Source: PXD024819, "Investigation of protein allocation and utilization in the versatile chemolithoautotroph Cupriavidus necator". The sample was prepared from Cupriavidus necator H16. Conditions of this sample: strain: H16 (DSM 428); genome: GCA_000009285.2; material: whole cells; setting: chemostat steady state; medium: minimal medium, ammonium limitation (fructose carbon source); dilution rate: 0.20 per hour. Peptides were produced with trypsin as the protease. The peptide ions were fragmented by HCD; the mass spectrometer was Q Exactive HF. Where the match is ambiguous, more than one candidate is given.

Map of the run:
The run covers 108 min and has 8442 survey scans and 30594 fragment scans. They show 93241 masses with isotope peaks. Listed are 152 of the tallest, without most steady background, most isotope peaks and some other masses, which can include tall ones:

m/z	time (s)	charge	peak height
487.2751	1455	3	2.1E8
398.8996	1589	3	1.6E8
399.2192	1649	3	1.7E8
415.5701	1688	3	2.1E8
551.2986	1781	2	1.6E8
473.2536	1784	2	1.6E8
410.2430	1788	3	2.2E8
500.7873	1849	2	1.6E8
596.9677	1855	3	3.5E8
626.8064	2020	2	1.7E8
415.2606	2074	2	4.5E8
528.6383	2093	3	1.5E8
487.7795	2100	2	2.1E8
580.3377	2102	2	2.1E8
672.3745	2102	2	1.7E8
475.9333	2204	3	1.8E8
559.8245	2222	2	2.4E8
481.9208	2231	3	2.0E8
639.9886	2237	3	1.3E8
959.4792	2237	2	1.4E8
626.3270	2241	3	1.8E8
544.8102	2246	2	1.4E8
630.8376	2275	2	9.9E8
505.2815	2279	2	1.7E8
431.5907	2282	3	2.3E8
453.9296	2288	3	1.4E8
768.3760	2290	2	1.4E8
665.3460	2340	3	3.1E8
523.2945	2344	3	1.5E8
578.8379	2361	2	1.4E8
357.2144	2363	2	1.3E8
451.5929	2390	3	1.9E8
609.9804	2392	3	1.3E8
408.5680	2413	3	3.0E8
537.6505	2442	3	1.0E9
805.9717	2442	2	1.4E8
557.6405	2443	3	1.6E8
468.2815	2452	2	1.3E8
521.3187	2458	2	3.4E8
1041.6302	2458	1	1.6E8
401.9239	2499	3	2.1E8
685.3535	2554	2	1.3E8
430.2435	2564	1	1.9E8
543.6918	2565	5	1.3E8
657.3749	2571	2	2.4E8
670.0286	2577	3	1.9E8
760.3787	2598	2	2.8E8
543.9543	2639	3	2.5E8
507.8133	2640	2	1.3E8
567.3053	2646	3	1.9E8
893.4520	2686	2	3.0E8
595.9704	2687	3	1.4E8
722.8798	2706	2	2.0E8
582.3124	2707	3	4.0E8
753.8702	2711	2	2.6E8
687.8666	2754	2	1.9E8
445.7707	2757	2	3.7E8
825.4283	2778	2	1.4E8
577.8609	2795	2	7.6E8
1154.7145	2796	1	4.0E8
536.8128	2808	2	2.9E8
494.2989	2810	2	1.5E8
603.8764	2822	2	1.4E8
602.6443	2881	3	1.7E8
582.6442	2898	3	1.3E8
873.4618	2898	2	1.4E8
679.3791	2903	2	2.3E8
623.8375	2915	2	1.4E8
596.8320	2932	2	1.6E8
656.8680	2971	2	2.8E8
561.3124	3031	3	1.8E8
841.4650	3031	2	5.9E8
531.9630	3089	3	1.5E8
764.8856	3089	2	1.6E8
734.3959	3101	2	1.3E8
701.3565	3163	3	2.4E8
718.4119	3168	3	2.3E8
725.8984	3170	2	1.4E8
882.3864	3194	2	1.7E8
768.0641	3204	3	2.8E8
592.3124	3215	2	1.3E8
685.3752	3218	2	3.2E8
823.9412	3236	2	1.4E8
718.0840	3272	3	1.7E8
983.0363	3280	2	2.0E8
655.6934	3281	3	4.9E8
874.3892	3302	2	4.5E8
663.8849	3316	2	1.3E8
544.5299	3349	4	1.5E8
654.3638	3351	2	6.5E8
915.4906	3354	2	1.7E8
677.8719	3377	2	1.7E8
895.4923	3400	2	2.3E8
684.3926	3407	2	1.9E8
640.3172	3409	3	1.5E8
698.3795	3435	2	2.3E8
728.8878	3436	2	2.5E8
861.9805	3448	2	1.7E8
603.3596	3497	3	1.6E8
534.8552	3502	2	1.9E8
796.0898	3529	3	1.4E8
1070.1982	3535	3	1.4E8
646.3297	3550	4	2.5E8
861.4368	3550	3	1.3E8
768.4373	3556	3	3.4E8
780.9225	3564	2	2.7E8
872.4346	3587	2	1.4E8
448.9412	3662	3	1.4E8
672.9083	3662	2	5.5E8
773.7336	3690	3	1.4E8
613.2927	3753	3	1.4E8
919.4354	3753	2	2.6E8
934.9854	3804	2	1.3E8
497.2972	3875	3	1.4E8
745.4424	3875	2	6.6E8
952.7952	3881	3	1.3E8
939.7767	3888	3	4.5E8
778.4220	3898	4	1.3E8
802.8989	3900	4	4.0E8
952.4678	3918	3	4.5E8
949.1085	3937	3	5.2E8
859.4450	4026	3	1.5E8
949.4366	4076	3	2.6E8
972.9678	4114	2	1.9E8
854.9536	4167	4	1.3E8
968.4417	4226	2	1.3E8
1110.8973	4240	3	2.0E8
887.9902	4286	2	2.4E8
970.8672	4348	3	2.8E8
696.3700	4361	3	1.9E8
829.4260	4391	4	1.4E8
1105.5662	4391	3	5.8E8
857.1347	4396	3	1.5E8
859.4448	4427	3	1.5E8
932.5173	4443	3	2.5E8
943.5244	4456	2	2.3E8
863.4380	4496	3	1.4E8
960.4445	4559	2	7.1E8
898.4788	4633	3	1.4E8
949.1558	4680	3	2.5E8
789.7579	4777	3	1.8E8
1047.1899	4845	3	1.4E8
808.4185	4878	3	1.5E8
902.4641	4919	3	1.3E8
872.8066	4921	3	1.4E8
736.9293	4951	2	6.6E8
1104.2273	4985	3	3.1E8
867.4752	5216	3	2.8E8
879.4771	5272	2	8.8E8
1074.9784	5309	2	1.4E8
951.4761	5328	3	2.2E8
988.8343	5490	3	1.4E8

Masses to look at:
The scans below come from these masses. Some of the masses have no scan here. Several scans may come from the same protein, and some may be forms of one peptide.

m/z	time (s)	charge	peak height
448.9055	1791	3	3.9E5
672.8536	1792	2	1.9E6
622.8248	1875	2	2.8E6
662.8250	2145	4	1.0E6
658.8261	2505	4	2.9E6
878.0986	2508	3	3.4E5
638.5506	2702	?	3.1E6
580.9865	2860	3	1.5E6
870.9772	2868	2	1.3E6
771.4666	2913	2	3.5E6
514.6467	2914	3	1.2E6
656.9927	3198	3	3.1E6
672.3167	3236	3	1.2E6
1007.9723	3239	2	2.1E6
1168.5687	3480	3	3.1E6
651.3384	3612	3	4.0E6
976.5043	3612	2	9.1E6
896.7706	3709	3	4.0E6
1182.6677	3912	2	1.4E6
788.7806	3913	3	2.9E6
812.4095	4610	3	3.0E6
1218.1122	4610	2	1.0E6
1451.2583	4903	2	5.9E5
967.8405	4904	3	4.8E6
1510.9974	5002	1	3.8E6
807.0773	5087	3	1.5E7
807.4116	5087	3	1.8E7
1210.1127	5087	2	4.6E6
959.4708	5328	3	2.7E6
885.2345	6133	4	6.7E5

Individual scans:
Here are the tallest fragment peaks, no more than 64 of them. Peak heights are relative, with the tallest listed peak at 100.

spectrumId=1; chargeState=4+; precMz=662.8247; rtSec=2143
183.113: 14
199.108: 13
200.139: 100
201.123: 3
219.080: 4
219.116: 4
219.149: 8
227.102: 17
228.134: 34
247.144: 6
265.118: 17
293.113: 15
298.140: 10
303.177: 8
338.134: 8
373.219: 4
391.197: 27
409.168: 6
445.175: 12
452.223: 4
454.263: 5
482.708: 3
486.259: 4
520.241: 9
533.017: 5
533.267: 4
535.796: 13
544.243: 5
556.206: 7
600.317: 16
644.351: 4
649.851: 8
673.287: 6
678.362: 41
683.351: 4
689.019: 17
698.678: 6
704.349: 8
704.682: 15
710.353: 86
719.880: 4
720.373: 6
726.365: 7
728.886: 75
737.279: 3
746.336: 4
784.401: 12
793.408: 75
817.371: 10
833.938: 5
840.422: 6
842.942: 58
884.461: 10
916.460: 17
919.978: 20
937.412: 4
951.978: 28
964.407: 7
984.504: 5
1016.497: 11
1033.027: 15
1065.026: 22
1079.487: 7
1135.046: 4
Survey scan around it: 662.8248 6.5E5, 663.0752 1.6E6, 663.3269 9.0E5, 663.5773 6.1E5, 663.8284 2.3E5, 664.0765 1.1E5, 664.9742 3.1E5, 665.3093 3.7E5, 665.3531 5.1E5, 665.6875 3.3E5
Interpreted peaks: 373.219 (y3); 454.263 (y8++); 303.177 (y8+++); 535.796 (y9++); 600.317 (y10++); 649.851 (y11++); 678.362 (y12++); 728.886 (y13++); 486.259 (y13+++); 793.408 (y14++); 842.942 (y15++); 916.460 (y16++); 951.978 (y17++); 1016.497 (y18++); 1065.026 (y19++); 710.353 (y19+++); 228.134 (b2); 391.197 (b3); 520.241 (b4); 746.336 (b6); 817.371 (b7); 964.407 (b8); 719.880 (y13-H2O++); 720.373 (y13-NH3++); 784.401 (y14-H2O++); 833.938 (y15-H2O++); 884.461 (y16-CH4SO++); 919.978 (y17-CH4SO++); 984.504 (y18-CH4SO++); 1033.027 (y19-CH4SO++); 200.139 (a2); 199.108 (int. PT); 219.080 (int. AM(ox)); 227.102 (int. EP); 265.118 (int. YE-CO); 293.113 (int. YE); 298.140 (int. PEA); 445.175 (int. PEAM(ox)); 544.243 (int. PEAM(ox)V); 673.287 (int. PEAM(ox)VE)
Match: NLYEPEAM(ox)VETGVEYHAIGRPTR
Confidence: 0.99
From: UDP-glucose 6-dehydrogenase (ugd, Q0KDH2)

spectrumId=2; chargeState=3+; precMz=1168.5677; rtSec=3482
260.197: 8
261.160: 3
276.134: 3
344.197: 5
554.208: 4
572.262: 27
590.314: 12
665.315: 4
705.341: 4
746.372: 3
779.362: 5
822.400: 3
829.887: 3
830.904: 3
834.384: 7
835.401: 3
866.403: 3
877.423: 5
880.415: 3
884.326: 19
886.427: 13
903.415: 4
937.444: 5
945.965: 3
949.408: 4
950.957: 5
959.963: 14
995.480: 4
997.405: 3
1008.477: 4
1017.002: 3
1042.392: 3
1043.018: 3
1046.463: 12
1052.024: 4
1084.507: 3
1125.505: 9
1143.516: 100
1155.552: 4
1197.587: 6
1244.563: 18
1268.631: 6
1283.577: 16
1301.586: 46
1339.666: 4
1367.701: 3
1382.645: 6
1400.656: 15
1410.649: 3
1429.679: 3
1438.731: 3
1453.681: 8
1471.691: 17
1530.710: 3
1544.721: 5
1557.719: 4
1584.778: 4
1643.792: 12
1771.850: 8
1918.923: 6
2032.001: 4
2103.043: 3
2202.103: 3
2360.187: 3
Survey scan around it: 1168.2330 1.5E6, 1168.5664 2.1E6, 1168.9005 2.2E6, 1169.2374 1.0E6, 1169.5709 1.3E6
Interpreted peaks: 260.197 (y2); 590.314 (y6); 705.341 (y7); 834.384 (y8); 949.408 (y9); 1046.463 (y10); 1143.516 (y11); 572.262 (y11++); 1244.563 (y12); 1301.586 (y13); 1400.656 (y14); 1471.691 (y15); 1584.778 (y16); 665.315 (b6); 1544.721 (b15); 1643.792 (b16); 822.400 (b16++); 1771.850 (b17); 886.427 (b17++); 1918.923 (b18); 959.963 (b18++); 2032.001 (b19); 2103.043 (b20); 1052.024 (b20++); 2202.103 (b21); 2360.187 (b23); 1125.505 (y11-H2O); 1283.577 (y13-H2O); 1382.645 (y14-H2O); 1453.681 (y15-H2O); 344.197 (b3-H2O); 746.372 (b7-H2O); 877.423 (b17-H2O++); 950.957 (b18-H2O++); 1043.018 (b20-H2O++); 1268.631 (b25-H2O++); 261.160 (int. FI); 276.134 (int. QF); 554.208 (int. PPDED)
Match: LTFSTDVAASVEHADVQFIAVGTPPDEDGSADLK isolated at M+1
Confidence: 0.99
From: UDP-glucose 6-dehydrogenase (ugd, Q0KDH2)

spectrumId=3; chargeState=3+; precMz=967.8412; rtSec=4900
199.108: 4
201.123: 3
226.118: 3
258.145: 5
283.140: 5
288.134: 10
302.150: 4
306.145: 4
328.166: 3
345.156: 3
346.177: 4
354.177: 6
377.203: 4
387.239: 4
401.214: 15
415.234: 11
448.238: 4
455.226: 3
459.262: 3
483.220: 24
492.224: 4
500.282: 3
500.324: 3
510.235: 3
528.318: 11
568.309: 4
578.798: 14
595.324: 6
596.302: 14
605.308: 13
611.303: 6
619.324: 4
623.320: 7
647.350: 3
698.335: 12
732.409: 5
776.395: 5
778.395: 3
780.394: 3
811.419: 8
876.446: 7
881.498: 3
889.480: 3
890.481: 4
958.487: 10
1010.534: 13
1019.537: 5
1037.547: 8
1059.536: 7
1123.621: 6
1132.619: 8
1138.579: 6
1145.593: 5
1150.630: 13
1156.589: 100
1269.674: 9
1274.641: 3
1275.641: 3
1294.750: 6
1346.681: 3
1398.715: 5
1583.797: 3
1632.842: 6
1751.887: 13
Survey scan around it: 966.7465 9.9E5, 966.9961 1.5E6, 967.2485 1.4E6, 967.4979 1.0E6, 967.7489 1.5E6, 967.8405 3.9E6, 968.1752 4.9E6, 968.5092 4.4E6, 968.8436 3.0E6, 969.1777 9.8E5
Interpreted peaks: 377.203 (y3); 448.238 (y4); 611.303 (y5); 698.335 (y6); 811.419 (y7); 958.487 (y8); 1059.536 (y9); 1156.589 (y10); 578.798 (y10++); 1269.674 (y11); 1398.715 (y12); 1583.797 (y15); 1751.887 (y17); 876.446 (y17++); 306.145 (b3); 623.320 (b6); 1037.547 (b10); 1150.630 (b11); 1632.842 (b17); 258.145 (y2-H2O); 1138.579 (y10-H2O); 288.134 (b3-H2O); 401.214 (b4-H2O); 605.308 (b6-H2O); 1019.537 (b10-H2O); 1132.619 (b11-H2O); 595.324 (a6); 199.108 (int. PT); 226.118 (int. PAG); 283.140 (int. PAGG); 302.150 (int. GFP); 328.166 (int. PTF-H2O); 346.177 (int. PTF); 354.177 (int. PAGGA); 415.234 (int. IGFP); 459.262 (int. IPTF); 483.220 (int. PAGGAE); 528.318 (int. PFGLI)
Match: GTFIGFPFGLIPAGGAEIPTFLSYATEK
Confidence: 0.99
From: Putative component of transporter, tripartite tricarboxylate transport (TTT) family (H16_A3720, Q0K5E5)
Likely interfering peptide: SIGLTPEQILAHFFVFDNFTLQAEGAQLEFVPER, 4+, precursor 966.75. Ions: 201.123 (b2); 500.282 (y4); 647.350 (y5); 776.395 (y6); 889.480 (y7); 1145.593 (y10); 1274.641 (y11)

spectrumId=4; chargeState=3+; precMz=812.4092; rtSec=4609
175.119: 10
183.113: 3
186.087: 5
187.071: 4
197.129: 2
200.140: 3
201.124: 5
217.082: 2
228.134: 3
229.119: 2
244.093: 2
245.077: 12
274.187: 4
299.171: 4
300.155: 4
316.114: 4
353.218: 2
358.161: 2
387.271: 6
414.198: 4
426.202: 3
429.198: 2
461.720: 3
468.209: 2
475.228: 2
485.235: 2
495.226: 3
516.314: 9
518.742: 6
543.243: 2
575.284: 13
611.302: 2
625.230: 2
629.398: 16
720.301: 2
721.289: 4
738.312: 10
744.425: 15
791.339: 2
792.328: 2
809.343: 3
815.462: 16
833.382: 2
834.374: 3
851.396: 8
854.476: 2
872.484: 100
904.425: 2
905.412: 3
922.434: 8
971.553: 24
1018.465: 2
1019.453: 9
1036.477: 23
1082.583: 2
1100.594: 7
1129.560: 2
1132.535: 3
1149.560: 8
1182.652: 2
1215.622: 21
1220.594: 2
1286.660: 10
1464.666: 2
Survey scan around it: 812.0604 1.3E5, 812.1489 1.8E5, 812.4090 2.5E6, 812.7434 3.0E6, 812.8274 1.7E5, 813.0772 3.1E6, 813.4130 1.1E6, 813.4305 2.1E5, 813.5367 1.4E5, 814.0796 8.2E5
Interpreted peaks: 175.119 (y1); 274.187 (y2); 387.271 (y3); 516.314 (y4); 629.398 (y5); 744.425 (y6); 815.462 (y7); 872.484 (y8); 971.553 (y9); 1100.594 (y10); 1215.622 (y11); 1286.660 (y12); 201.124 (b2); 495.226 (b4); 738.312 (b6); 851.396 (b7); 922.434 (b8); 1036.477 (b9); 1149.560 (b10); 1220.594 (b11); 1464.666 (b13); 854.476 (y8-H2O); 1082.583 (y10-H2O); 183.113 (b2-H2O); 720.301 (b6-H2O); 721.289 (b6-NH3); 833.382 (b7-H2O); 834.374 (b7-NH3); 904.425 (b8-H2O); 905.412 (b8-NH3); 1018.465 (b9-H2O); 1019.453 (b9-NH3); 1132.535 (b10-NH3); 186.087 (int. AN); 187.071 (int. AD); 200.140 (int. NL-CO); 217.082 (int. DE-CO); 228.134 (int. NL); 229.119 (int. EV); 244.093 (int. NE); 245.077 (int. DE); 299.171 (int. LAN); 300.155 (int. LAD); 316.114 (int. ADE); 358.161 (int. DIE); 414.198 (int. NLAD); 429.198 (int. LADE)
Match: ISFM(ox)NELANLADEVGADIELVR
Confidence: 0.99
From: UDP-glucose 6-dehydrogenase (ugd, Q0KDH2)

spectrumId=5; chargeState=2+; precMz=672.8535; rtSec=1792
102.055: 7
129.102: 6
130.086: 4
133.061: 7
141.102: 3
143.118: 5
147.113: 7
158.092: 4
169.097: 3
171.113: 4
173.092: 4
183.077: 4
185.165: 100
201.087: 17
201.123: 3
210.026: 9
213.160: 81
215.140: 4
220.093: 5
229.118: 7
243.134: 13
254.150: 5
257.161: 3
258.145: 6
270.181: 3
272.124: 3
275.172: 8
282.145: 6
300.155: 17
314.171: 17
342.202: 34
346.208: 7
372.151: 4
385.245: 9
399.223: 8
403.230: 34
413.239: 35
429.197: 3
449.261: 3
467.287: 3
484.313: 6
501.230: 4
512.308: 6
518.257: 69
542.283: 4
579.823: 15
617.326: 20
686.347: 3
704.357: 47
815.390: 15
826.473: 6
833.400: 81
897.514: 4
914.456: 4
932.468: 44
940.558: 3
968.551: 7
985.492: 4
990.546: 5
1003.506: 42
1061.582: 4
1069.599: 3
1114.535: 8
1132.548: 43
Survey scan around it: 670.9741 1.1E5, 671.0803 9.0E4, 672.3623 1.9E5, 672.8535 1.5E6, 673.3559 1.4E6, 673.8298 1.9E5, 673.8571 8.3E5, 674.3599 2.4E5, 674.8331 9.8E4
Interpreted peaks: 147.113 (y1); 275.172 (y2); 346.208 (y3); 403.230 (y4); 518.257 (y5); 617.326 (y6); 704.357 (y7); 833.400 (y8); 932.468 (y9); 1003.506 (y10); 1132.548 (y11); 213.160 (b2); 342.202 (b3); 413.239 (b4); 512.308 (b5); 129.102 (y1-H2O); 130.086 (y1-NH3); 257.161 (y2-H2O); 258.145 (y2-NH3); 501.230 (y5-NH3); 686.347 (y7-H2O); 815.390 (y8-H2O); 914.456 (y9-H2O); 985.492 (y10-H2O); 1114.535 (y11-H2O); 185.165 (a2); 385.245 (a4); 484.313 (a5); 143.118 (int. AV-CO); 171.113 (int. AV); 173.092 (int. EA-CO); 183.077 (int. EA-H2O); 201.087 (int. EA); 201.123 (int. VE-CO); 215.140 (int. LE-CO); 229.118 (int. VE); 243.134 (int. LE); 272.124 (int. VN(deam)G); 282.145 (int. EAV-H2O); 300.155 (int. EAV); 314.171 (int. LEA); 372.151 (int. N(deam)GAQ); 429.197 (int. EAVE); 102.055 (imm(E))
Match: VLEAVESVN(deam)GAQK
Confidence: 0.99
From: UDP-glucose 6-dehydrogenase (ugd, Q0KDH2)

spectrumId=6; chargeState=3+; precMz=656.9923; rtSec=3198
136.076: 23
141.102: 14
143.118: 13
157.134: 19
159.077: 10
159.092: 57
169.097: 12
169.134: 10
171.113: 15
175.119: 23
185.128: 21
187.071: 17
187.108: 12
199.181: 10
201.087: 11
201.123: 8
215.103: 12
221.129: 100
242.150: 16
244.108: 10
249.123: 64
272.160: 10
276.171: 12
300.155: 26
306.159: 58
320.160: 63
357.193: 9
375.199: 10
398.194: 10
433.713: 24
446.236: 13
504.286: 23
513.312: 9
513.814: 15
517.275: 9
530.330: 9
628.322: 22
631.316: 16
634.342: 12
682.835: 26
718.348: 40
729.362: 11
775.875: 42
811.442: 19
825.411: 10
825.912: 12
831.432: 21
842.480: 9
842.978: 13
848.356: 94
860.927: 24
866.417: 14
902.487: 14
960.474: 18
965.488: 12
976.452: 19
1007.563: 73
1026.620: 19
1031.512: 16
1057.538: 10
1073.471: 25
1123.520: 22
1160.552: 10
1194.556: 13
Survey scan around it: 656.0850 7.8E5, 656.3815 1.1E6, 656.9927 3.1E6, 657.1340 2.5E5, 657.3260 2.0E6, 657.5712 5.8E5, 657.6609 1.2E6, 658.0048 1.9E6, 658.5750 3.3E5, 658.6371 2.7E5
Interpreted peaks: 175.119 (y1); 306.159 (y2); 848.356 (y7); 976.452 (y8); 1123.520 (y9); 1194.556 (y10); 682.835 (y12++); 775.875 (y13++); 825.411 (y14++); 860.927 (y15++); 249.123 (b2); 320.160 (b3); 221.129 (a2); 143.118 (int. AV-CO); 157.134 (int. LA-CO); 171.113 (int. AV); 185.128 (int. LA); 242.150 (int. GLA); 244.108 (int. WG); 276.171 (int. FK); 357.193 (int. AVW); 159.092 (imm(W)); 825.912 (y14++ isotope)
Match: TFAVWGLAFKPNTDDMR
Confidence: 0.99
From: UDP-glucose 6-dehydrogenase (ugd, Q0KDH2)

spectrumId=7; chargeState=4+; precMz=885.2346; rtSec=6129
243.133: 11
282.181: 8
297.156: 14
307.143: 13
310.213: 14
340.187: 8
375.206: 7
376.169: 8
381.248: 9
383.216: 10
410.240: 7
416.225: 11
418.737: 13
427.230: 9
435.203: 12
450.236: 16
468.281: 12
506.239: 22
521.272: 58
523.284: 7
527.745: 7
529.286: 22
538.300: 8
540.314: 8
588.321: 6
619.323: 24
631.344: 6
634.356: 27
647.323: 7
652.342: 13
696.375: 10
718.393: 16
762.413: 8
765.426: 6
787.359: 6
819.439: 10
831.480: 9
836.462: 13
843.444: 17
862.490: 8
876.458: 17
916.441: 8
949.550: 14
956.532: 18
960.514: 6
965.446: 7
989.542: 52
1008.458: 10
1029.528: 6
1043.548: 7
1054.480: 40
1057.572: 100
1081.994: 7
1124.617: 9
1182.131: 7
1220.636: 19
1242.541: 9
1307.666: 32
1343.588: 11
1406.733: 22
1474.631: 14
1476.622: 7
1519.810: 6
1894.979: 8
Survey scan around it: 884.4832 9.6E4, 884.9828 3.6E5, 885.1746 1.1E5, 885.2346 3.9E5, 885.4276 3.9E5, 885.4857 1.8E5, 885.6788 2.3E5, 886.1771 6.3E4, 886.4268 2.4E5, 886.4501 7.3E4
Interpreted peaks: no ion series assigned
Match: none found

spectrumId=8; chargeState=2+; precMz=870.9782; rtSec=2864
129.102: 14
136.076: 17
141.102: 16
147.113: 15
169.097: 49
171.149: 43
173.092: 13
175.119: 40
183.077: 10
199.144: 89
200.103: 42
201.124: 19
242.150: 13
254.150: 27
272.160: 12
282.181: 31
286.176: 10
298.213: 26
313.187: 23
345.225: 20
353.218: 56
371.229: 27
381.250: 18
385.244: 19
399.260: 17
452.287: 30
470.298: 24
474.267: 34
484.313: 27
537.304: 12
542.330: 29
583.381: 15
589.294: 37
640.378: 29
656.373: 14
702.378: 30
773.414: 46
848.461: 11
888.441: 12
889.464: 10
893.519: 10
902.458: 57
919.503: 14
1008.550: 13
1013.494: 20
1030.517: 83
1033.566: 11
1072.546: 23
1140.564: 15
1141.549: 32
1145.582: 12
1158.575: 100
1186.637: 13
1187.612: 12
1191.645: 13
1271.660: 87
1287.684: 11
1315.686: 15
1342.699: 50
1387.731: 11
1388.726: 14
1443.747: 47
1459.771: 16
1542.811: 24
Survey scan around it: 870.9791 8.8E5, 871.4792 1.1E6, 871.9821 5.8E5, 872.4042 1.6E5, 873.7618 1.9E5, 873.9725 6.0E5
Interpreted peaks: 175.119 (y1); 345.225 (y3); 474.267 (y4); 589.294 (y5); 702.378 (y6); 773.414 (y7); 902.458 (y8); 1030.517 (y9); 1158.575 (y10); 1271.660 (y11); 1342.699 (y12); 1443.747 (y13); 1542.811 (y14); 199.144 (b2); 298.213 (b3); 399.260 (b4); 470.298 (b5); 583.381 (b6); 1013.494 (y9-NH3); 1140.564 (y10-H2O); 1141.549 (y10-NH3); 381.250 (b4-H2O); 452.287 (b5-H2O); 171.149 (a2); 173.092 (int. TA); 201.124 (int. VT); 242.150 (int. LQ); 254.150 (int. VTA-H2O); 272.160 (int. VTA); 286.176 (int. TAL); 313.187 (int. ALQ); 371.229 (int. VVTA); 385.244 (int. VTAL)
Match: VVVTALQQEALDEAVR
Confidence: 0.99
From: SDR family oxidoreductase (H16_B1732, Q0K0G0)

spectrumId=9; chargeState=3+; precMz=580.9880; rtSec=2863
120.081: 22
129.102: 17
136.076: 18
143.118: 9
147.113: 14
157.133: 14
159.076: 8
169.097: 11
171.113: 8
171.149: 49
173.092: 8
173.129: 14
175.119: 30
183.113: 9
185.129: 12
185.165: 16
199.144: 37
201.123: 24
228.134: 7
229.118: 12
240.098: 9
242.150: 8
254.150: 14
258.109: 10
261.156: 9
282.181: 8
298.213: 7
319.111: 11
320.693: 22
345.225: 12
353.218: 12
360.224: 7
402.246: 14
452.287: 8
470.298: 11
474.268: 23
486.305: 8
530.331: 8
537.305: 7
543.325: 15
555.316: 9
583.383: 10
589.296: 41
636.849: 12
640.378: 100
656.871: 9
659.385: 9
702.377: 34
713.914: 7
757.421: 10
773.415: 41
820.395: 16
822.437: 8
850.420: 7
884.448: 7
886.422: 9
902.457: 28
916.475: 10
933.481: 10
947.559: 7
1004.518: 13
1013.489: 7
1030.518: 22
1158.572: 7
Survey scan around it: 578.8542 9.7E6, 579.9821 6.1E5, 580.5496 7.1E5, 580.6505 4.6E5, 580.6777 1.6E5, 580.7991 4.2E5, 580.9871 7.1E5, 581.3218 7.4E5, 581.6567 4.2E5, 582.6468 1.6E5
The same neutral mass as scan 8, in a different charge state and at about the same time. Recurring here: that scan's y3, y4, y5, y6, y7, y8, y9 and y10.
Interpreted peaks: 175.119 (y1); 345.225 (y3); 474.268 (y4); 589.296 (y5); 702.377 (y6); 773.415 (y7); 902.457 (y8); 1030.518 (y9); 1158.572 (y10); 199.144 (b2); 298.213 (b3); 470.298 (b5); 583.383 (b6); 884.448 (y8-H2O); 1013.489 (y9-NH3); 452.287 (b5-H2O); 171.149 (a2)
Match: VVVTALQQEALDEAVR
Confidence: 0.99
From: SDR family oxidoreductase (H16_B1732, Q0K0G0)

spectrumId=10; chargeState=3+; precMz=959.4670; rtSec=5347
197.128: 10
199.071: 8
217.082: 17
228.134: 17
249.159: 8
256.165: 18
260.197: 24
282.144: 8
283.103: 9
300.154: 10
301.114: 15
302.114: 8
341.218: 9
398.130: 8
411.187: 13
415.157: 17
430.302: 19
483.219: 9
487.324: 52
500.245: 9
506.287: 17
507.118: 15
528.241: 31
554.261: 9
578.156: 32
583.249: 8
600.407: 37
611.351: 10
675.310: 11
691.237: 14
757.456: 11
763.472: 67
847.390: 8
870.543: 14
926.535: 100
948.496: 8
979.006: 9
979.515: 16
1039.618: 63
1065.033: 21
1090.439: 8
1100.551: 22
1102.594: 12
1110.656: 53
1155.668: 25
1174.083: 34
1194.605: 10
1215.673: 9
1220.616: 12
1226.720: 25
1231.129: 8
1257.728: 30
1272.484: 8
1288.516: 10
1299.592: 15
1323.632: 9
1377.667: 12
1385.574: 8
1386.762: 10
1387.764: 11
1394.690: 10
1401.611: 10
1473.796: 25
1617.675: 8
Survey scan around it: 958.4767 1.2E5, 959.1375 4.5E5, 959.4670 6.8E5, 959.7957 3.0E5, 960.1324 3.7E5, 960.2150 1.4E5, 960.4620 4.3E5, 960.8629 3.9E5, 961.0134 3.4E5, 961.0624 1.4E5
Interpreted peaks: no ion series assigned
Match: unidentified

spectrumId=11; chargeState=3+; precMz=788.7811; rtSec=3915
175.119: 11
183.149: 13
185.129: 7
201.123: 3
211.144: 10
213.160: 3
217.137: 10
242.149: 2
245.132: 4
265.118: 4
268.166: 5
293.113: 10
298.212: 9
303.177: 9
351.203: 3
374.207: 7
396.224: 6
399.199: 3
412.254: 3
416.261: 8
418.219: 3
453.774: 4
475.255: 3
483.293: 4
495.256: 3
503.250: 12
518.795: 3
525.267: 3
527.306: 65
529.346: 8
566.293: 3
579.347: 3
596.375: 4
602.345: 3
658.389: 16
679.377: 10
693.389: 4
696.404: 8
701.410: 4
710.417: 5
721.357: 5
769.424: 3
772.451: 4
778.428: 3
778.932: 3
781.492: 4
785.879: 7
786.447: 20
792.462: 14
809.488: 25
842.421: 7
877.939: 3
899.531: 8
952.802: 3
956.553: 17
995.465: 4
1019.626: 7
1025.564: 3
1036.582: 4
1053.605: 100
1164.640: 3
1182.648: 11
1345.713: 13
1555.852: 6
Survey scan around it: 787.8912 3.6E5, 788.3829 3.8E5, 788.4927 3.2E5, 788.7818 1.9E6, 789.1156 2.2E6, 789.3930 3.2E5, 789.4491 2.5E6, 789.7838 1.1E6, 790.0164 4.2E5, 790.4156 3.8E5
Interpreted peaks: 175.119 (y1); 303.177 (y2); 416.261 (y3); 529.346 (y4); 658.389 (y5); 786.447 (y6); 899.531 (y7); 956.553 (y8); 1053.605 (y9); 527.306 (y9++); 1182.648 (y10); 1345.713 (y11); 1555.852 (y13); 778.428 (y13++); 185.129 (b2); 298.212 (b3); 596.375 (b6); 710.417 (b8); 809.488 (b9); 1019.626 (b11); 769.424 (y6-NH3); 1036.582 (y9-NH3); 518.795 (y9-NH3++); 1164.640 (y10-H2O); 579.347 (b6-NH3); 693.389 (b8-NH3); 792.462 (b9-NH3); 781.492 (a9); 183.149 (int. PI-CO); 211.144 (int. PI); 242.149 (int. LQ); 265.118 (int. YE-CO); 268.166 (int. PGL); 293.113 (int. YE); 374.207 (int. PIY); 396.224 (int. PGLQ); 412.254 (int. ALLN); 503.250 (int. PIYE); 525.267 (int. PGLQE); 778.932 (y13++ isotope)
Match: IALLNAGGVPIYEPGLQELIQR
Confidence: 0.99
From: UDP-glucose 6-dehydrogenase (ugd, Q0KDH2)

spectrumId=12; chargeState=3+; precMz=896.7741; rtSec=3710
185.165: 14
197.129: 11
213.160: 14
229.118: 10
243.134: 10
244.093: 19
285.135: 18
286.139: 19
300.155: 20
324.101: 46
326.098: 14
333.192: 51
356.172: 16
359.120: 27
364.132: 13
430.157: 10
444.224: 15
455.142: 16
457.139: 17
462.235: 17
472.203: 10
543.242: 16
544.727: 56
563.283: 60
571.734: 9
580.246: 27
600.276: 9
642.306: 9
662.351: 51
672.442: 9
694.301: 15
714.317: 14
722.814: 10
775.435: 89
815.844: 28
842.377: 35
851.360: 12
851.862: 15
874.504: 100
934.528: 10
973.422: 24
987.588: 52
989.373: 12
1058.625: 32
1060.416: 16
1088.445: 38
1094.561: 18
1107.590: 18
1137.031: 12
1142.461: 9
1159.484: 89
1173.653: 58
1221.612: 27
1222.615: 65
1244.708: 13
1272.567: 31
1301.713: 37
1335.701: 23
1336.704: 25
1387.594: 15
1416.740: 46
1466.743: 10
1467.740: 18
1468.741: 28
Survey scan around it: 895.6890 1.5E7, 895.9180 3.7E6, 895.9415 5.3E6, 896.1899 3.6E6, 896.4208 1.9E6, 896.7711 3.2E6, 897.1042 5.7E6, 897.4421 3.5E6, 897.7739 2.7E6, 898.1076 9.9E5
Interpreted peaks: 333.192 (y2); 462.235 (y3); 563.283 (y4); 662.351 (y5); 775.435 (y6); 874.504 (y7); 987.588 (y8); 1058.625 (y9); 1173.653 (y10); 1301.713 (y12); 1416.740 (y13); 600.276 (b5); 714.317 (b6); 842.377 (b7); 973.422 (b8); 1088.445 (b9); 544.727 (b9++); 1159.484 (b10); 580.246 (b10++); 1272.567 (b11); 1387.594 (b12); 694.301 (b12++); 722.814 (b13++); 815.844 (b15++); 851.360 (b16++); 444.224 (y3-H2O); 1142.461 (b10-NH3); 571.734 (b10-NH3++); 185.165 (int. LV-CO); 213.160 (int. LV); 229.118 (int. LD); 244.093 (int. EN); 285.135 (int. FH); 286.139 (int. LDG); 300.155 (int. DAL); 359.120 (int. DGAD); 851.862 (b16++ isotope)
Match: VSFHENQMDALDGADALVIVTEWK
Confidence: 0.99
From: UDP-glucose 6-dehydrogenase (ugd, Q0KDH2)

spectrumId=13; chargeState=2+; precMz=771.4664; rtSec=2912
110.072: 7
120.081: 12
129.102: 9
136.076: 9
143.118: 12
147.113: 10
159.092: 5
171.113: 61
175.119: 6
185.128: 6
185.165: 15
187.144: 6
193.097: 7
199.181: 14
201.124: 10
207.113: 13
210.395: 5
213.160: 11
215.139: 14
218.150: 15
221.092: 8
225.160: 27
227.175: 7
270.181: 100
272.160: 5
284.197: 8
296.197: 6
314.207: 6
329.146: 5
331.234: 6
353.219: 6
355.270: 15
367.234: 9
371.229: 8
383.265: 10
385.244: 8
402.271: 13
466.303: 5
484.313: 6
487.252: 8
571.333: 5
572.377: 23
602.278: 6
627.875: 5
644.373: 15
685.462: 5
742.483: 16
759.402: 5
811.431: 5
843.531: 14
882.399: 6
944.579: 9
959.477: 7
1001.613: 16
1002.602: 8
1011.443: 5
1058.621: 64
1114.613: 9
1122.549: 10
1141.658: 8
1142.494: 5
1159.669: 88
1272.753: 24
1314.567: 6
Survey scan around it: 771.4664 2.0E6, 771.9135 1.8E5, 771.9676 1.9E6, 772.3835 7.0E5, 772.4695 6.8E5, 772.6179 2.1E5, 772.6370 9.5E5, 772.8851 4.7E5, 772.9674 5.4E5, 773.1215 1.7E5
Interpreted peaks: 147.113 (y1); 218.150 (y2); 331.234 (y3); 402.271 (y4); 572.377 (y6); 685.462 (y7); 742.483 (y8); 843.531 (y9); 944.579 (y10); 1058.621 (y12); 1159.669 (y13); 1272.753 (y14); 171.113 (b2); 270.181 (b3); 383.265 (b4); 484.313 (b5); 129.102 (y1-H2O); 201.124 (y2-NH3); 314.207 (y3-NH3); 385.244 (y4-NH3); 1141.658 (y13-H2O); 571.333 (y13-H2O++); 627.875 (y14-H2O++); 466.303 (b5-H2O); 143.118 (a2); 355.270 (a4); 185.128 (int. LA); 185.165 (int. VI-CO); 187.144 (int. IT-CO); 213.160 (int. VI); 215.139 (int. IT); 272.160 (int. ITG); 284.197 (int. AVI); 371.229 (int. VITG)
Match: VAVITGGTTGIGLAIAK
Confidence: 0.99
From: SDR family oxidoreductase (H16_B1732, Q0K0G0)
Likely interfering peptide: LITAMEGMSFDTPK, 2+, precursor 770.87. Ions: 227.175 (b2); 882.399 (y8); 1011.443 (y9); 1142.494 (y10); 1314.567 (y12)

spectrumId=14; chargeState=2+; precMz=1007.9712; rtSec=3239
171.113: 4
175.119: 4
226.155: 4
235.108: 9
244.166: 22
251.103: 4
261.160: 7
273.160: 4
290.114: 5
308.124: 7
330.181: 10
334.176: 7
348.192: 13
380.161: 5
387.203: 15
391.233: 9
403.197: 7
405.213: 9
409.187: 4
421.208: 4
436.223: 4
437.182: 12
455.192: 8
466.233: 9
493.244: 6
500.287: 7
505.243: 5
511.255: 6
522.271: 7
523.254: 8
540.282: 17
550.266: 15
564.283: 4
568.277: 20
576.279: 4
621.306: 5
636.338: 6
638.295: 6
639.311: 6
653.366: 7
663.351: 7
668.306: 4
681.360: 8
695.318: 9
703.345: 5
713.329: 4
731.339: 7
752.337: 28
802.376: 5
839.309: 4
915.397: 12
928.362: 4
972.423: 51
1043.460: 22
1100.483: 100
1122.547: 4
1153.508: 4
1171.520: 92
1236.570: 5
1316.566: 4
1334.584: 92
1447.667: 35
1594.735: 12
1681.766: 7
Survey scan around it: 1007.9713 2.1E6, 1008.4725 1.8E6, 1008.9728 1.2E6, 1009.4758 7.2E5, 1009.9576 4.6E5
Interpreted peaks: 244.166 (y2); 391.233 (y3); 638.295 (y5); 695.318 (y6); 752.337 (y7); 915.397 (y8); 972.423 (y9); 1043.460 (y10); 1100.483 (y11); 1171.520 (y12); 1334.584 (y13); 1447.667 (y14); 1594.735 (y15); 1681.766 (y16); 171.113 (b2); 334.176 (b3); 421.208 (b4); 568.277 (b5); 681.360 (b6); 226.155 (y2-H2O); 1153.508 (y12-H2O); 1316.566 (y13-H2O); 403.197 (b4-H2O); 550.266 (b5-H2O); 663.351 (b6-H2O); 540.282 (a5); 653.366 (a6); 235.108 (int. SF); 251.103 (int. YS); 261.160 (int. FL); 290.114 (int. GYS-H2O); 308.124 (int. GYS); 330.181 (int. SFL-H2O); 348.192 (int. SFL); 405.213 (int. LYAG); 455.192 (int. GYSF); 511.255 (int. YSFL)
Match: IGYSFLYAGAGYGGSC(cam)FPK
Confidence: 0.99
From: UDP-glucose 6-dehydrogenase (ugd, Q0KDH2)

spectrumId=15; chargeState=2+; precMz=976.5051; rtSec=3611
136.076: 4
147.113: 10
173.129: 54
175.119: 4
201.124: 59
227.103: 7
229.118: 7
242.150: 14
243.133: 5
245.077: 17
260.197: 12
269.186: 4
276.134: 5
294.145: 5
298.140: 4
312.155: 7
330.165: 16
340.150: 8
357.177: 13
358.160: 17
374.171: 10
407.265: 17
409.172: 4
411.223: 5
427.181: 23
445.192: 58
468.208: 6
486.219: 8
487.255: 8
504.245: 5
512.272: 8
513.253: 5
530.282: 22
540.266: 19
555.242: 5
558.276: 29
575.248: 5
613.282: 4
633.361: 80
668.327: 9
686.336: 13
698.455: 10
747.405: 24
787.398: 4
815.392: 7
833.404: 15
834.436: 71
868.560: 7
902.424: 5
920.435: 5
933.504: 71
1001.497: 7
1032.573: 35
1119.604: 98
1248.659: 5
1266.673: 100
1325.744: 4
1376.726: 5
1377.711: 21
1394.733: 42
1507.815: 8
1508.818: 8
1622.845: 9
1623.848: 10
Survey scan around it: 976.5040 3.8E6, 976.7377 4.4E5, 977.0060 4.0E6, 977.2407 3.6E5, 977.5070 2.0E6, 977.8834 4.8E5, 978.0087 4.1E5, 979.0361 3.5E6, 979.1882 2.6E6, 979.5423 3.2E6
Interpreted peaks: 147.113 (y1); 260.197 (y2); 407.265 (y3); 633.361 (y5); 747.405 (y6); 834.436 (y7); 933.504 (y8); 1032.573 (y9); 1119.604 (y10); 1266.673 (y11); 1394.733 (y12); 1507.815 (y13); 1622.845 (y14); 201.124 (b2); 330.165 (b3); 445.192 (b4); 558.276 (b5); 686.336 (b6); 833.404 (b7); 920.435 (b8); 1248.659 (y11-H2O); 1376.726 (y12-H2O); 1377.711 (y12-NH3); 312.155 (b3-H2O); 427.181 (b4-H2O); 540.266 (b5-H2O); 668.327 (b6-H2O); 815.392 (b7-H2O); 902.424 (b8-H2O); 1001.497 (b9-H2O); 173.129 (a2); 530.282 (a5); 227.103 (int. PE); 229.118 (int. DL); 242.150 (int. LQ); 243.133 (int. LE); 245.077 (int. ED); 276.134 (int. QF); 340.150 (int. LED-H2O); 357.177 (int. DLQ); 358.160 (int. LED); 374.171 (int. PEF); 486.219 (int. EDLQ); 487.255 (int. PEFL); 504.245 (int. DLQF); 1508.818 (y13 isotope); 1623.848 (y14 isotope)
Match: SLEDLQFSVVSNPEFLK
Confidence: 0.99
From: UDP-glucose 6-dehydrogenase (ugd, Q0KDH2)

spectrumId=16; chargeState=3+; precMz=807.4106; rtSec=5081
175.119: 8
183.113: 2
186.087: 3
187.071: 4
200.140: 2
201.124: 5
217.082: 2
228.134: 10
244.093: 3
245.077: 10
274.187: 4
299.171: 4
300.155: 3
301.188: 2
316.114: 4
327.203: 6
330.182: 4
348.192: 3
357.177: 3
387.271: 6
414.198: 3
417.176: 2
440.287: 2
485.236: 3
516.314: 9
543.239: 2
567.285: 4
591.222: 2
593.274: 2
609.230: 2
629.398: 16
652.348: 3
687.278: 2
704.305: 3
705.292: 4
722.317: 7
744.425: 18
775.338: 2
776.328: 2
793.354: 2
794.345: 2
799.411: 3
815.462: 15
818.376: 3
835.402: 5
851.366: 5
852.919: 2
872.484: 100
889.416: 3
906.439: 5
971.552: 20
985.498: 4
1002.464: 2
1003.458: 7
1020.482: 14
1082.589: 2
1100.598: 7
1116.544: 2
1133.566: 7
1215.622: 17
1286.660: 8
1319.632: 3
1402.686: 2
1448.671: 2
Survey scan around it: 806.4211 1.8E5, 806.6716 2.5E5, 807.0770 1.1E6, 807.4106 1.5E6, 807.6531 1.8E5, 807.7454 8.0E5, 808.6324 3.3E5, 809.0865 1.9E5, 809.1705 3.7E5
Interpreted peaks: 175.119 (y1); 274.187 (y2); 387.271 (y3); 516.314 (y4); 629.398 (y5); 744.425 (y6); 815.462 (y7); 872.484 (y8); 971.552 (y9); 1100.598 (y10); 1215.622 (y11); 1286.660 (y12); 201.124 (b2); 348.192 (b3); 593.274 (b5); 722.317 (b6); 835.402 (b7); 906.439 (b8); 1020.482 (b9); 1133.566 (b10); 1319.632 (b12); 1448.671 (b13); 1082.589 (y10-H2O); 183.113 (b2-H2O); 330.182 (b3-H2O); 704.305 (b6-H2O); 705.292 (b6-NH3); 818.376 (b7-NH3); 889.416 (b8-NH3); 1002.464 (b9-H2O); 1003.458 (b9-NH3); 1116.544 (b10-NH3); 186.087 (int. AN); 187.071 (int. AD); 200.140 (int. NL-CO); 217.082 (int. DE-CO); 228.134 (int. NL); 244.093 (int. NE); 245.077 (int. DE); 299.171 (int. LAN); 300.155 (int. LAD); 316.114 (int. ADE); 357.177 (int. NEL); 414.198 (int. NLAD)
Match: ISFMNELANLADEVGADIELVR isolated at M+1
Confidence: 0.99
From: UDP-glucose 6-dehydrogenase (ugd, Q0KDH2)

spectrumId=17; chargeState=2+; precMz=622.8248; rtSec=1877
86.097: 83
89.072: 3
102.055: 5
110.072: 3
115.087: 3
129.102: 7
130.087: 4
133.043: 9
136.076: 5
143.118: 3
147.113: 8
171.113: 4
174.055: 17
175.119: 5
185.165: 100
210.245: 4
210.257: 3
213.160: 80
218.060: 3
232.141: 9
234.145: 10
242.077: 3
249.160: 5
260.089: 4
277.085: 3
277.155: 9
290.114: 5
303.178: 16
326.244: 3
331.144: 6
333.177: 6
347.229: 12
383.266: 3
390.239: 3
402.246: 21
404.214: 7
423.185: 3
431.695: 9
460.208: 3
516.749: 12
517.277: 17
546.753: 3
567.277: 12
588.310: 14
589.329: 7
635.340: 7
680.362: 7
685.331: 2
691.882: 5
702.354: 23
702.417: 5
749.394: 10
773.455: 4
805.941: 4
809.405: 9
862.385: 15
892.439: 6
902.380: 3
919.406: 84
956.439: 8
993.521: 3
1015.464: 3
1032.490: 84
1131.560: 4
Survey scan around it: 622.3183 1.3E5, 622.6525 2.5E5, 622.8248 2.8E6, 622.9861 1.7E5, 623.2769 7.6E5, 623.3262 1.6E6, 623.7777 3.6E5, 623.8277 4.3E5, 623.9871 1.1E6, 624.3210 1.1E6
Interpreted peaks: 175.119 (y1); 232.141 (y2); 303.178 (y3); 402.246 (y4); 517.277 (y5); 588.310 (y6); 702.354 (y7); 862.385 (y8); 431.695 (y8++); 919.406 (y9); 460.208 (y9++); 1032.490 (y10); 516.749 (y10++); 1131.560 (y11); 213.160 (b2); 326.244 (b3); 383.266 (b4); 685.331 (y7-NH3); 423.185 (y8-NH3++); 902.380 (y9-NH3); 1015.464 (y10-NH3); 185.165 (a2); 143.118 (int. LG-CO); 171.113 (int. LG); 218.060 (int. GC(cam)); 331.144 (int. LGC(cam)); 86.097 (imm(L/I)); 133.043 (imm(C(cam)))
Match: IVLGC(cam)NADVAGR
Confidence: 0.99
From: UDP-glucose 6-dehydrogenase (ugd, Q0KDH2)

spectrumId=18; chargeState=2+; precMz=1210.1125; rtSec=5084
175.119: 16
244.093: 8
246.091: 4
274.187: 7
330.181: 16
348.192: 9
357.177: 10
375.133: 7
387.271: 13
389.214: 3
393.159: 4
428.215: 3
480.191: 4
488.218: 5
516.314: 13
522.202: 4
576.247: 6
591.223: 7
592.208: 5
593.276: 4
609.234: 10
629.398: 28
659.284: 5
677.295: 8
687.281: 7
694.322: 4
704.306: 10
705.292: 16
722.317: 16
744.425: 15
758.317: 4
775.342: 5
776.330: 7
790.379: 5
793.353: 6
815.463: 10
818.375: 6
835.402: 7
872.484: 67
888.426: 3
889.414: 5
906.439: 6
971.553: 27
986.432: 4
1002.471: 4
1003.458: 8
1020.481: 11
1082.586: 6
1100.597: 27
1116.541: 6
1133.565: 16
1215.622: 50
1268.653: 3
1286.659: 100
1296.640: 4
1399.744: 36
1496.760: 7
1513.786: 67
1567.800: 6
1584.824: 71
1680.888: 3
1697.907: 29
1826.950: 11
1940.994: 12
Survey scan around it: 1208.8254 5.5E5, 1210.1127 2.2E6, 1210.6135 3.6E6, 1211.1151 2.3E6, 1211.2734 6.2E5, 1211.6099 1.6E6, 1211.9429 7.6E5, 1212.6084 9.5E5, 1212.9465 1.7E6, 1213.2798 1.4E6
Against scan 4, the neutral mass is about 16.00 Da lighter. Shared peaks include scan 4's y5, y6, y7, y8, y9, y10, y11 and y12. Shifted by that mass: scan 4's b6 to 722.317, b7 to 835.402, b8 to 906.439, b9 to 1020.481, b10 to 1133.565.
Interpreted peaks: 175.119 (y1); 274.187 (y2); 387.271 (y3); 516.314 (y4); 629.398 (y5); 744.425 (y6); 815.463 (y7); 872.484 (y8); 971.553 (y9); 1100.597 (y10); 1215.622 (y11); 1286.659 (y12); 1399.744 (y13); 1513.786 (y14); 1584.824 (y15); 1697.907 (y16); 1826.950 (y17); 1940.994 (y18); 348.192 (b3); 593.276 (b5); 722.317 (b6); 835.402 (b7); 906.439 (b8); 1020.481 (b9); 1133.565 (b10); 1082.586 (y10-H2O); 1268.653 (y12-H2O); 1496.760 (y14-NH3); 1567.800 (y15-NH3); 1680.888 (y16-NH3); 330.181 (b3-H2O); 576.247 (b5-NH3); 704.306 (b6-H2O); 705.292 (b6-NH3); 818.375 (b7-NH3); 888.426 (b8-H2O); 889.414 (b8-NH3); 1002.471 (b9-H2O); 1003.458 (b9-NH3); 1116.541 (b10-NH3); 694.322 (a6); 244.093 (int. NE); 246.091 (int. MN); 357.177 (int. NEL); 375.133 (int. MNE); 393.159 (int. FMN); 428.215 (int. NELA); 480.191 (int. SFMN); 488.218 (int. MNEL); 522.202 (int. FMNE)
Match: ISFMNELANLADEVGADIELVR
Confidence: 0.99
From: UDP-glucose 6-dehydrogenase (ugd, Q0KDH2)

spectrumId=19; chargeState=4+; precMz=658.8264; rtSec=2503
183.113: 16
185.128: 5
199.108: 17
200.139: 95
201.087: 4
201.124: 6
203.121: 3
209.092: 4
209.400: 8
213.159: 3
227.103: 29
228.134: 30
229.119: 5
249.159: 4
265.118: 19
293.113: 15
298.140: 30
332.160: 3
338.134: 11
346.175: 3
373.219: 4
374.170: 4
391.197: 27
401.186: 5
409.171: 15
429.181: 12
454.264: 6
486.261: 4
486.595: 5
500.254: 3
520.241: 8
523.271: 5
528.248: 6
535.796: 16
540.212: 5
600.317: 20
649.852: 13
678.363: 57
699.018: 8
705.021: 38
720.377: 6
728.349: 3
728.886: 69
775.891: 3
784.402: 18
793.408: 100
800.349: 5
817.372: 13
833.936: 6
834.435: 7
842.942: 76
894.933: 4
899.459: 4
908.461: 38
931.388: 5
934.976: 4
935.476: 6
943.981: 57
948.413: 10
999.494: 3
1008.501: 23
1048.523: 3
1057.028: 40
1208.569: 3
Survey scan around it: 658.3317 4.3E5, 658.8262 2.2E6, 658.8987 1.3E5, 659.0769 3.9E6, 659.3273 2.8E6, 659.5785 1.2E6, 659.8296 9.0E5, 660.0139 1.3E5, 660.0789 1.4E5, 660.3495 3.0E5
Relative to scan 1, the neutral mass is about 15.99 Da lighter. Shared peaks include that scan's y9++, y10++, y11++, y12++, y13++, y13+++, y14++ and y15++. Moved by the same mass, divided by the ion's charge: that scan's b8 to 948.413, y16++ to 908.461, y17++ to 943.981, y18++ to 1008.501, y19++ to 1057.028.
Interpreted peaks: 373.219 (y3); 454.264 (y8++); 535.796 (y9++); 600.317 (y10++); 649.852 (y11++); 678.363 (y12++); 728.886 (y13++); 486.261 (y13+++); 793.408 (y14++); 842.942 (y15++); 908.461 (y16++); 943.981 (y17++); 1008.501 (y18++); 1057.028 (y19++); 705.021 (y19+++); 228.134 (b2); 391.197 (b3); 520.241 (b4); 817.372 (b7); 948.413 (b8); 720.377 (y13-NH3++); 784.402 (y14-H2O++); 833.936 (y15-H2O++); 834.435 (y15-NH3++); 899.459 (y16-H2O++); 934.976 (y17-H2O++); 999.494 (y18-H2O++); 1048.523 (y19-NH3++); 374.170 (b3-NH3); 800.349 (b7-NH3); 931.388 (b8-NH3); 200.139 (a2); 185.128 (int. AI); 199.108 (int. PT); 201.087 (int. EA); 201.124 (int. VE-CO); 209.092 (int. EP-H2O); 227.103 (int. EP); 229.119 (int. VE); 265.118 (int. YE-CO); 293.113 (int. YE); 298.140 (int. PEA); 429.181 (int. PEAM); 528.248 (int. PEAMV); 486.595 (y13+++ isotope); 935.476 (y17-H2O++ isotope)
Match: NLYEPEAMVETGVEYHAIGRPTR
Confidence: 0.99
From: UDP-glucose 6-dehydrogenase (ugd, Q0KDH2)

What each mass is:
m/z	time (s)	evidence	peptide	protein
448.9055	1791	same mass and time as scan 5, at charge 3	VLEAVESVN(deam)GAQK	ugd
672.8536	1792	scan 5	VLEAVESVN(deam)GAQK	ugd
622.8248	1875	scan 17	IVLGC(cam)NADVAGR	ugd
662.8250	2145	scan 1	NLYEPEAM(ox)VETGVEYHAIGRPTR	ugd
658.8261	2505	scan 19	NLYEPEAMVETGVEYHAIGRPTR	ugd
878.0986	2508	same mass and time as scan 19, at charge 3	NLYEPEAMVETGVEYHAIGRPTR	ugd
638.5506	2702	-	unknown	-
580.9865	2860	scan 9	VVVTALQQEALDEAVR	SDR family oxidoreductase (Q0K0G0)
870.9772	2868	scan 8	VVVTALQQEALDEAVR	SDR family oxidoreductase (Q0K0G0)
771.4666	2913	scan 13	VAVITGGTTGIGLAIAK	SDR family oxidoreductase (Q0K0G0)
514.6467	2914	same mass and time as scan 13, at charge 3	VAVITGGTTGIGLAIAK	SDR family oxidoreductase (Q0K0G0)
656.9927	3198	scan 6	TFAVWGLAFKPNTDDMR	ugd
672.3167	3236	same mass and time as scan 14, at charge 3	IGYSFLYAGAGYGGSC(cam)FPK	ugd
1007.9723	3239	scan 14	IGYSFLYAGAGYGGSC(cam)FPK	ugd
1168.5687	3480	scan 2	LTFSTDVAASVEHADVQFIAVGTPPDEDGSADLK isolated at M+1	ugd
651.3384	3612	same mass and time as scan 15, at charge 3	SLEDLQFSVVSNPEFLK	ugd
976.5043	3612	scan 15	SLEDLQFSVVSNPEFLK	ugd
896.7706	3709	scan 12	VSFHENQMDALDGADALVIVTEWK	ugd
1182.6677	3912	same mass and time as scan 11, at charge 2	IALLNAGGVPIYEPGLQELIQR	ugd
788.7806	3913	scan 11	IALLNAGGVPIYEPGLQELIQR	ugd
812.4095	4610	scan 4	ISFM(ox)NELANLADEVGADIELVR	ugd
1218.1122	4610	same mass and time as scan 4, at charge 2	ISFM(ox)NELANLADEVGADIELVR	ugd
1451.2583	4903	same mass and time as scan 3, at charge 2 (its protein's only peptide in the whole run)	GTFIGFPFGLIPAGGAEIPTFLSYATEK	Putative component of transporter, tripartite tricarboxylate transport (TTT) family (Q0K5E5) (rests on one peptide)
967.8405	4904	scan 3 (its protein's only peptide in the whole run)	GTFIGFPFGLIPAGGAEIPTFLSYATEK	Putative component of transporter, tripartite tricarboxylate transport (TTT) family (Q0K5E5) (rests on one peptide)
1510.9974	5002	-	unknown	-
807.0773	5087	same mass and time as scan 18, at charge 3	ISFMNELANLADEVGADIELVR	ugd
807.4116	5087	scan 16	ISFMNELANLADEVGADIELVR isolated at M+1	ugd
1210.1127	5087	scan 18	ISFMNELANLADEVGADIELVR	ugd
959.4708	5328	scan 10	unknown	-
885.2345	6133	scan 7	unknown	-

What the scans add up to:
- Scans 1, 2, 4, 5, 6, 11, 12, 14, 15, 16, 17, 18 and 19: 10 peptides of UDP-glucose 6-dehydrogenase (ugd, Q0KDH2). These scans cover residues 36-57, 64-97, 142-158, 172-183, 226-247, 256-274, 292-304, 323-339, 386-409 and 433-455 of its 460 residues.
- Scans 8, 9 and 13: 2 peptides of SDR family oxidoreductase (H16_B1732, Q0K0G0). These scans cover residues 9-25 and 34-49 of its 253 residues.